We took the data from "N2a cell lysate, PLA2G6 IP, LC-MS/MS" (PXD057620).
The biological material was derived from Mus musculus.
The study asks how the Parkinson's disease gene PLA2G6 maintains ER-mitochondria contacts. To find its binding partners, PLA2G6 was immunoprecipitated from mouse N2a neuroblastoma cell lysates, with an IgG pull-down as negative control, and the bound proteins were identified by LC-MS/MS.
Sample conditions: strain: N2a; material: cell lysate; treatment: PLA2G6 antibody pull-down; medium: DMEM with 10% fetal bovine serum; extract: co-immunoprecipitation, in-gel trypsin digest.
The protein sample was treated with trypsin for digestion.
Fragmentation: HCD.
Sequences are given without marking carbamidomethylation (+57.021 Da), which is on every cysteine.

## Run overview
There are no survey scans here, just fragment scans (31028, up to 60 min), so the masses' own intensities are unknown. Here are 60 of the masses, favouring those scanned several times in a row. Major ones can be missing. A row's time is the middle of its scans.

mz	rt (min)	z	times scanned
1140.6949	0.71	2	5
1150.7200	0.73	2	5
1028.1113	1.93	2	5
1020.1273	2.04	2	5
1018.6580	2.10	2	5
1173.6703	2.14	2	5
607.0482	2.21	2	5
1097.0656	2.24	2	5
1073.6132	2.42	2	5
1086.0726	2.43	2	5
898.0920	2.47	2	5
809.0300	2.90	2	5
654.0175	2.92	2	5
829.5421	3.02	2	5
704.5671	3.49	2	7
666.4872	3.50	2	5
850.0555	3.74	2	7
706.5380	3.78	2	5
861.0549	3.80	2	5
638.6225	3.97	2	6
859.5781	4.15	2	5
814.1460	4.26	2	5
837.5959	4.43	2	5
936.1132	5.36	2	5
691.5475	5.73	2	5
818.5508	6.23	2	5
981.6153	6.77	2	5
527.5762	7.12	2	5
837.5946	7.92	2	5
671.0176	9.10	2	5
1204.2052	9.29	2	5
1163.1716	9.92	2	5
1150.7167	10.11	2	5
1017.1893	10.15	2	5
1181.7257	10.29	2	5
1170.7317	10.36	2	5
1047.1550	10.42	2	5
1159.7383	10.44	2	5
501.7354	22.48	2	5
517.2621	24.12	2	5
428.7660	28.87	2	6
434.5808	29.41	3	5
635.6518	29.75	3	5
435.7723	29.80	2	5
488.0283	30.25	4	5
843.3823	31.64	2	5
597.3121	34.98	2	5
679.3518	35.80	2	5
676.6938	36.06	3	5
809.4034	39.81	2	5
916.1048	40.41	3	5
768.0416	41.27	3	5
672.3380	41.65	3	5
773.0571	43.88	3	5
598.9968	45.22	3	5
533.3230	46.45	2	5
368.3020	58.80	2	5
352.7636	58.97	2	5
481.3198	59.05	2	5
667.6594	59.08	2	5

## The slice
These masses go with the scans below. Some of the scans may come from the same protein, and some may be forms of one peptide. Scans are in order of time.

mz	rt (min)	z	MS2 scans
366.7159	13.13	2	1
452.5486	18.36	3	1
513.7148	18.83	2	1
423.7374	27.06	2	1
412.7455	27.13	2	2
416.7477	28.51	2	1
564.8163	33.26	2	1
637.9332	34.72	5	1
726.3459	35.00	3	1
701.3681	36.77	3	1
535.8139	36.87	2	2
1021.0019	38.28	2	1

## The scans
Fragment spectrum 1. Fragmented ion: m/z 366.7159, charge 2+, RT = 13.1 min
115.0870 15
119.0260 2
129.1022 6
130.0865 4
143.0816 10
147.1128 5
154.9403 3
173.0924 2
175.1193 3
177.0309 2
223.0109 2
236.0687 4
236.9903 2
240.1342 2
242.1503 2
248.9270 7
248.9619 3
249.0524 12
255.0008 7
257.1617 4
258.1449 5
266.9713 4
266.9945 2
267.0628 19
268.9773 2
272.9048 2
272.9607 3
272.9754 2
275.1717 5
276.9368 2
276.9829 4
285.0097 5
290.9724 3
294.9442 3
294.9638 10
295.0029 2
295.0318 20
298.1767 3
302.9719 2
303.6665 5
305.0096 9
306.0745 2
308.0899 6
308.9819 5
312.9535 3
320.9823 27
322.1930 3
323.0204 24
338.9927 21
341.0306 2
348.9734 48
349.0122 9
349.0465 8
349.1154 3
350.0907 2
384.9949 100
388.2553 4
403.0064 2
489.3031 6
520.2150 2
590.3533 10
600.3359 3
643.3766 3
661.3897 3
Sequences that fit:
  AATTIQK: 90%
Source protein: Unconventional myosin-Va (Myo5a, Q99104)
Ion assignments: 115.0870 [a2] | 129.1022 [y1-H2O] | 130.0865 [y1-NH3] | 143.0816 [b2] | 147.1128 [y1] | 257.1617 [y2-H2O] | 258.1449 [y2-NH3] | 275.1717 [y2] | 322.1930 [y6-H2O++] | 388.2553 [y3] | 489.3031 [y4] | 590.3533 [y5] | 643.3766 [y6-H2O] | 661.3897 [y6]

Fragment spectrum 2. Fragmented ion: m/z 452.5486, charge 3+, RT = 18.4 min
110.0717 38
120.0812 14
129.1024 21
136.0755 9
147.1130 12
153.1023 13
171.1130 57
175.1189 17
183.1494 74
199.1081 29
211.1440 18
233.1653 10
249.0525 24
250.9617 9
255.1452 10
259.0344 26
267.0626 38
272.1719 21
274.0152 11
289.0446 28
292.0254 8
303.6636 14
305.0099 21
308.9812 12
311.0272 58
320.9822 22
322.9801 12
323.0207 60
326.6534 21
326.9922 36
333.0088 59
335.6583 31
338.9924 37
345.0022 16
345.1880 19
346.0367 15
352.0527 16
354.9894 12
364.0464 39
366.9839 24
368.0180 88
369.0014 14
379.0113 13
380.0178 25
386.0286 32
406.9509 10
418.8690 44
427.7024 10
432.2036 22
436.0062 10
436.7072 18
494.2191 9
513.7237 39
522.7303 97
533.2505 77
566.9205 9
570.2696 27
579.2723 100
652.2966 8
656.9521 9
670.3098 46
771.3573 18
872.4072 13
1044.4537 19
Sequences that fit:
  TPLGDTTHTCPR: 99%
Source protein: IgG3 (IGHG3, A0A4E9FT70)
Ion assignments: 110.0717 [H immonium] | 171.1130 [a2] | 175.1189 [y1] | 183.1494 [PL-CO internal] | 199.1081 [b2] | 211.1440 [PL internal] | 255.1452 [y2-NH3] | 272.1719 [y2] | 326.6534 [y5-H2O++] | 335.6583 [y5++] | 418.8690 [y11+++] | 427.7024 [y7-H2O++] | 432.2036 [y3] | 436.7072 [y7++] | 494.2191 [y8++] | 513.7237 [y9-H2O++] | 522.7303 [y9++] | 533.2505 [y4] | 570.2696 [y10-H2O++] | 579.2723 [y10++] | 652.2966 [y5-H2O] | 670.3098 [y5] | 771.3573 [y6] | 872.4072 [y7] | 1044.4537 [y9]

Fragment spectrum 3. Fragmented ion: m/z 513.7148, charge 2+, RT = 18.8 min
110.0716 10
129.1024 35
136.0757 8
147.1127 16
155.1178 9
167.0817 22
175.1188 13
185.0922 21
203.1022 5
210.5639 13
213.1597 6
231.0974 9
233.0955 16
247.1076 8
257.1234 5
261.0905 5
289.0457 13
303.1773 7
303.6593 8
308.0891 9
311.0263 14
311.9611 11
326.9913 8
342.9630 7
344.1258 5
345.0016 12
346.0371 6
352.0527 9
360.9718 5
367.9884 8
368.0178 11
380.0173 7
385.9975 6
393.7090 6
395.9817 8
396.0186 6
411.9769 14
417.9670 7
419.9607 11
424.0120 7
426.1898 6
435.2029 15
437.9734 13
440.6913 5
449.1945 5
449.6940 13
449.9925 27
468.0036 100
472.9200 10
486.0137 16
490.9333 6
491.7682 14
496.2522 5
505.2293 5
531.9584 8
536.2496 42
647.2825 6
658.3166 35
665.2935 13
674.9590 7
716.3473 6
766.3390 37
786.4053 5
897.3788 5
Sequences that fit:
  EMTETMER: 99%
Source protein: Unconventional myosin-Va (Myo5a, Q99104)
Ion assignments: 175.1188 [y1] | 233.0955 [a2] | 261.0905 [b2] | 344.1258 [b3-H2O] | 435.2029 [y3] | 449.1945 [y7++] | 536.2496 [y4] | 647.2825 [y5-H2O] | 665.2935 [y5] | 766.3390 [y6] | 897.3788 [y7]

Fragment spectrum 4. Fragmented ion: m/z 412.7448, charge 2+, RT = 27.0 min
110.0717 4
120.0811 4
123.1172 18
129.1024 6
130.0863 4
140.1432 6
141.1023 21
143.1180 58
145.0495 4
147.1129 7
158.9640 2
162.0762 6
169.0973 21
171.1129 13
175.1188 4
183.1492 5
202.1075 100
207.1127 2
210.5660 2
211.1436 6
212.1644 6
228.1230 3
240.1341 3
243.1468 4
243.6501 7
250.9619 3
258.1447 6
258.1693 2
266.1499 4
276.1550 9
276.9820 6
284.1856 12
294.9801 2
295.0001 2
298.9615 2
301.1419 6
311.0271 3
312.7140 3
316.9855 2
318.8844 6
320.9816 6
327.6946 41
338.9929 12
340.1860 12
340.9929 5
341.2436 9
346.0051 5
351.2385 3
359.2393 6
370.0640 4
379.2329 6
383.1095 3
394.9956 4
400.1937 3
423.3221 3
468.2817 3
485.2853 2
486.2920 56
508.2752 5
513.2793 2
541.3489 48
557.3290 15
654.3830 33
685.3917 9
Sequences that fit:
  GLPAPIEK: 80%
Source protein: IgG2 (IGHG2, A0A4E9G461), if the peptide is right
Ion assignments: 129.1024 [y1-H2O] | 130.0863 [y1-NH3] | 143.1180 [a2] | 147.1129 [y1] | 171.1129 [b2] | 243.6501 [y4++] | 258.1447 [y2-H2O] | 266.1499 [PAP internal] | 276.1550 [y2] | 327.6946 [y6++] | 340.1860 [PIE internal] | 379.2329 [LPAP internal] | 468.2817 [y4-H2O] | 486.2920 [y4] | 508.2752 [PAPIE internal] | 557.3290 [y5] | 654.3830 [y6]

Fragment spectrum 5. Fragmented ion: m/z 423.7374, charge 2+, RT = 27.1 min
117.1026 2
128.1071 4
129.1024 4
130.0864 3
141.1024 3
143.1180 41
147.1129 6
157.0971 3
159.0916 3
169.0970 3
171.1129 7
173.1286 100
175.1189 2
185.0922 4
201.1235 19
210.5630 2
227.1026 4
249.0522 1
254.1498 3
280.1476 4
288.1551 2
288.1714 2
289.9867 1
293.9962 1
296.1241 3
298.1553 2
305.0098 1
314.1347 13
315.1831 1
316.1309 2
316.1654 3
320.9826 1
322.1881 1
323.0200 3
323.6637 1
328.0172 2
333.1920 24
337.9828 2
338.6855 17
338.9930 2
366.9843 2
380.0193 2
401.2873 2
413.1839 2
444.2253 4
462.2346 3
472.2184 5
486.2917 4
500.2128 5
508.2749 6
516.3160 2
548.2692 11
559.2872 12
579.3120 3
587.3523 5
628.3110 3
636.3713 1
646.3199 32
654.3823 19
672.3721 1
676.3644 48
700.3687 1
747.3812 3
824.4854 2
Sequences that fit:
  GLPAPIEK + a sodium ion in place of a proton (+21.982 Da) (site open): 90%
Source protein: IgG2 (IGHG2, A0A4E9G461)
Ion assignments: 129.1024 [y1-H2O] | 130.0864 [y1-NH3] | 143.1180 [a2] | 147.1129 [y1] | 171.1129 [b2] | 338.6855 [y6++] | 508.2749 [y4] | 579.3120 [y5] | 672.3721 [a7] | 676.3644 [y6] | 700.3687 [b7]

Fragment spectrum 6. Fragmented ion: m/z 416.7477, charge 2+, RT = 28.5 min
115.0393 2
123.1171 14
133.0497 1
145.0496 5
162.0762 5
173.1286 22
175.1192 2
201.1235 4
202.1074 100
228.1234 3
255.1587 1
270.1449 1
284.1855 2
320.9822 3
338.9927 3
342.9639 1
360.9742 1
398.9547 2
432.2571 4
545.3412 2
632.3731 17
Sequences that fit:
  SISISVAR: 90%
Source protein: Keratin, type II cytoskeletal 1 (KRT1, P04264, Homo sapiens) (or a close relative), a common contaminant
Ion assignments: 173.1286 [a2] | 175.1192 [y1] | 201.1235 [b2] | 270.1449 [b3-H2O] | 432.2571 [y4] | 545.3412 [y5] | 632.3731 [y6]

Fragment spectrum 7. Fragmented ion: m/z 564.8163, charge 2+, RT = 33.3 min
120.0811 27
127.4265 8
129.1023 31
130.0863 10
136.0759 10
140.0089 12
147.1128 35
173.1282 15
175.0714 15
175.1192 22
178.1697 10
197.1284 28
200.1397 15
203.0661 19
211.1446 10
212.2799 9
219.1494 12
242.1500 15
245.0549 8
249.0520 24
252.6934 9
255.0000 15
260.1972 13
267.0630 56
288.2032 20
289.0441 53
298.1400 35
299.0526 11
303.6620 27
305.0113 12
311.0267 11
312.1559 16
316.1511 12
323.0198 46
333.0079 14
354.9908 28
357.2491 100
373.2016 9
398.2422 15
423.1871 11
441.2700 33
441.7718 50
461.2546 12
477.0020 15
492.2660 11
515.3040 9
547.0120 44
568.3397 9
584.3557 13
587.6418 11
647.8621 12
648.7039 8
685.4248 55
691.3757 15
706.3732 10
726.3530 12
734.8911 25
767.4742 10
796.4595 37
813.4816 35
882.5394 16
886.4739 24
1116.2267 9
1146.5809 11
Sequences that fit:
  DSLQSLQPLK: 99%
Source protein: Signal-induced proliferation-associated 1-like protein 3 (Sipa1l3, G3X9J0)
Ion assignments: 129.1023 [y1-H2O] | 130.0863 [y1-NH3] | 147.1128 [y1] | 175.0714 [a2] | 203.0661 [b2] | 260.1972 [y2] | 298.1400 [b3-H2O] | 316.1511 [b3] | 357.2491 [y3] | 398.2422 [y7-H2O++] | 685.4248 [y6] | 796.4595 [y7-NH3] | 813.4816 [y7]

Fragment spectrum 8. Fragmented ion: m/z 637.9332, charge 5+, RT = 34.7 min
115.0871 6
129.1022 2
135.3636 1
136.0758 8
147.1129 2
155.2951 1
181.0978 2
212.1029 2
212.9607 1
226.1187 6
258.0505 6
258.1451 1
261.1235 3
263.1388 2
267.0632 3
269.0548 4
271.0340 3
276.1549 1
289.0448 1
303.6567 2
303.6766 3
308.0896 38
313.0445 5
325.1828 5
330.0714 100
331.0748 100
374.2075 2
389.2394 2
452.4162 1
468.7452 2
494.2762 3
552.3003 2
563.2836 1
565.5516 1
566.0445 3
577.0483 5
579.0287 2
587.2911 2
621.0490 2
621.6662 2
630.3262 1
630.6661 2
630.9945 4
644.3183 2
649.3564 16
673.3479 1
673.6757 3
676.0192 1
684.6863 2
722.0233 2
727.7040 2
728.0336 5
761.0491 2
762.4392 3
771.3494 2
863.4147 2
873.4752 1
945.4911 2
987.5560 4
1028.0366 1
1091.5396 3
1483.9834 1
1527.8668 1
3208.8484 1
Sequences that fit:
  QPALGHPGQRPDKEPNLAYEPQLPYIEK: 90%
Source protein: Tight junction protein 1 (Tjp1, P39447)
Ion assignments: 129.1022 [y1-H2O] | 136.0758 [Y immonium] | 147.1129 [y1] | 226.1187 [b2] | 258.1451 [y2-H2O] | 276.1549 [y2] | 325.1828 [y5++] | 389.2394 [y3] | 494.2762 [y8++] | 552.3003 [y4] | 587.2911 [b6-NH3] | 649.3564 [y5] | 762.4392 [y6] | 873.4752 [y7-NH3] | 945.4911 [b18-NH3++] | 987.5560 [y8] | 1091.5396 [b20-NH3++]

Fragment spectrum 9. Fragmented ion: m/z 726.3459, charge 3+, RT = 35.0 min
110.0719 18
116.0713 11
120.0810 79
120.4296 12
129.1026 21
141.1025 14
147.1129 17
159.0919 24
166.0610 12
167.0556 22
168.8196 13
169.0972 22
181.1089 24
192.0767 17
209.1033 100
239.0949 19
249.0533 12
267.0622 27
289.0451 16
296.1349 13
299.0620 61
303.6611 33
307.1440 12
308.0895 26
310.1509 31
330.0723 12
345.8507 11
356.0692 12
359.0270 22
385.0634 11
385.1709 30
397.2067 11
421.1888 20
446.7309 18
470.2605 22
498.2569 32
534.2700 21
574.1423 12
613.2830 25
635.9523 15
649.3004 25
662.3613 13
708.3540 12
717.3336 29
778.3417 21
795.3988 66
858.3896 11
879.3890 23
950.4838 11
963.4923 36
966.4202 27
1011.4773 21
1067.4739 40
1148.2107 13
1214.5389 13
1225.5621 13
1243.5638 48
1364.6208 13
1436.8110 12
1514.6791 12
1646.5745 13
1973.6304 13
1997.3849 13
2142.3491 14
Sequences that fit:
  AHSLGTLDPAFTSTEDLNCK: 99%
Source protein: Signal-induced proliferation-associated 1-like protein 3 (Sipa1l3, G3X9J0)
Ion assignments: 110.0719 [H immonium] | 120.0810 [F immonium] | 129.1026 [y1-H2O] | 141.1025 [PA-CO internal] | 147.1129 [y1] | 169.0972 [PA internal] | 181.1089 [a2] | 209.1033 [b2] | 296.1349 [b3] | 307.1440 [y2] | 397.2067 [LDPA internal] | 421.1888 [y3] | 446.7309 [b9++] | 534.2700 [y4] | 649.3004 [y5] | 662.3613 [b7-H2O] | 778.3417 [y6] | 795.3988 [b8] | 879.3890 [y7] | 963.4923 [b10] | 966.4202 [y8] | 1067.4739 [y9] | 1214.5389 [y10] | 1364.6208 [y12-H2O]

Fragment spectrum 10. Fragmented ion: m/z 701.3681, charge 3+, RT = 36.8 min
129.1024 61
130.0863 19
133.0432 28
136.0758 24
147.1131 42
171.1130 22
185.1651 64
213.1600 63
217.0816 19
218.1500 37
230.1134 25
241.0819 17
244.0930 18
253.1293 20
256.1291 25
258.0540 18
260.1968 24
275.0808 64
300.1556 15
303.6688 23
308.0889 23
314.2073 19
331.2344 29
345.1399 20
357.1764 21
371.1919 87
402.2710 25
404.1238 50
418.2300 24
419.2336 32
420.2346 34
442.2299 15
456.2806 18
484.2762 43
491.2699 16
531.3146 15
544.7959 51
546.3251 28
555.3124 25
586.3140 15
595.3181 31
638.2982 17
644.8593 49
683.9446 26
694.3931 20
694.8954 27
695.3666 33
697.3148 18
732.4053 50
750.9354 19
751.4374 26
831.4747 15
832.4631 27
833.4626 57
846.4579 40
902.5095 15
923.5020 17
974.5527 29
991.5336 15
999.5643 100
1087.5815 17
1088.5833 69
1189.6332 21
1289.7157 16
Sequences that fit:
  QETDQLVSNLKEENTLLK: 90%
Source protein: Unconventional myosin-Va (Myo5a, Q99104)
Ion assignments: 129.1024 [y1-H2O] | 130.0863 [y1-NH3] | 147.1131 [y1] | 230.1134 [a2] | 241.0819 [b2-NH3] | 260.1968 [y2] | 644.8593 [y11++] | 694.3931 [y12++] | 694.8954 [y12++ 13C] | 695.3666 [precursor-H2O+++] | 697.3148 [b6-H2O] | 750.9354 [y13++] | 751.4374 [y13++ 13C] | 846.4579 [y7] | 974.5527 [y8]

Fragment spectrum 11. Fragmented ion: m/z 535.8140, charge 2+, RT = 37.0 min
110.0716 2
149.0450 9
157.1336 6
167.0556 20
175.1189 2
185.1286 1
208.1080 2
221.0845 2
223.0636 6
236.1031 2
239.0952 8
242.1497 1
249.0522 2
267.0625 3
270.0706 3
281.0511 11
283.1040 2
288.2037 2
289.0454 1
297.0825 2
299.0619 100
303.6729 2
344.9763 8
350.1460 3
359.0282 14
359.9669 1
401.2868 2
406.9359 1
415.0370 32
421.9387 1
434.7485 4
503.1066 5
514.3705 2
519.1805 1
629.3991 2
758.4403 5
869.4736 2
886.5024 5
Sequences that fit:
  ALQEDILLR: 90%
Source protein: Dystonin (Dst, Q91ZU6)
Ion assignments: 157.1336 [a2] | 175.1189 [y1] | 185.1286 [b2] | 288.2037 [y2] | 401.2868 [y3] | 434.7485 [y7-H2O++] | 514.3705 [y4] | 629.3991 [y5] | 758.4403 [y6] | 869.4736 [y7-NH3] | 886.5024 [y7]

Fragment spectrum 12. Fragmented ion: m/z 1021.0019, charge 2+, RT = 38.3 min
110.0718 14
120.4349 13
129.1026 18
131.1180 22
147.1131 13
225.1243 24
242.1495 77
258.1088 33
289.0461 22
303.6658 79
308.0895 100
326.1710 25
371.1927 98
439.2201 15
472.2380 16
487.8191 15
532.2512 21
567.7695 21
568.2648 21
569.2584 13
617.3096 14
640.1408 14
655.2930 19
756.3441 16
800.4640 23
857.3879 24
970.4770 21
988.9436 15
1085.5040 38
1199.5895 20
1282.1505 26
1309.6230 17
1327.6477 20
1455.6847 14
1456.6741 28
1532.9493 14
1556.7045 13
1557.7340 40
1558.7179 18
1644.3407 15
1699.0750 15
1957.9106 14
Sequences that fit:
  IQEITEQ(deam)LDITTSEYEK: 80%
  IQEITEQLDITTSEYEK with an M+1 precursor: 5%
Source protein: 60 kDa heat shock protein, mitochondrial (Hspd1, P63038)
Ion assignments (first sequence): 129.1026 [y1-H2O] | 147.1131 [y1] | 225.1243 [b2-NH3] | 242.1495 [b2] | 258.1088 [QE internal] | 371.1927 [b3] | 439.2201 [y3] | 568.2648 [y4] | 655.2930 [y5] | 756.3441 [y6] | 857.3879 [y7] | 970.4770 [y8] | 1085.5040 [y9] | 1309.6230 [y11-H2O] | 1327.6477 [y11] | 1456.6741 [y12] | 1557.7340 [y13]

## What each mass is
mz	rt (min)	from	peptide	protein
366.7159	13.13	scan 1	AATTIQK	Myo5a
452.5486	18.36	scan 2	TPLGDTTHTCPR	IGHG3
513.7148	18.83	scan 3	EMTETMER	Myo5a
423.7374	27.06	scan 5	GLPAPIEK with a sodium ion in place of a proton (+21.982 Da); the site is not settled	IGHG2
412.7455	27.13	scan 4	GLPAPIEK (uncertain)	IGHG2, if the peptide is right
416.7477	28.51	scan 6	SISISVAR	KRT1 of Homo sapiens (or a close relative), a contaminant
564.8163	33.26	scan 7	DSLQSLQPLK	Sipa1l3
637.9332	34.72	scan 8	QPALGHPGQRPDKEPNLAYEPQLPYIEK	Tjp1
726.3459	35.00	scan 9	AHSLGTLDPAFTSTEDLNCK	Sipa1l3
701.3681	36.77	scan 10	QETDQLVSNLKEENTLLK	Myo5a
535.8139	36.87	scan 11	ALQEDILLR	Dst
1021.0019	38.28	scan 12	IQEITEQ(deam)LDITTSEYEK (uncertain)	Hspd1

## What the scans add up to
- Scans 1, 3 and 10: 3 peptides of Unconventional myosin-Va (Myo5a, Q99104). These scans cover residues 817-823, 1018-1035 and 1051-1058 of its 1853 residues.
- Scans 7 and 9: 2 peptides of Signal-induced proliferation-associated 1-like protein 3 (Sipa1l3, G3X9J0). These scans cover residues 262-271 and 382-401 of its 1776 residues.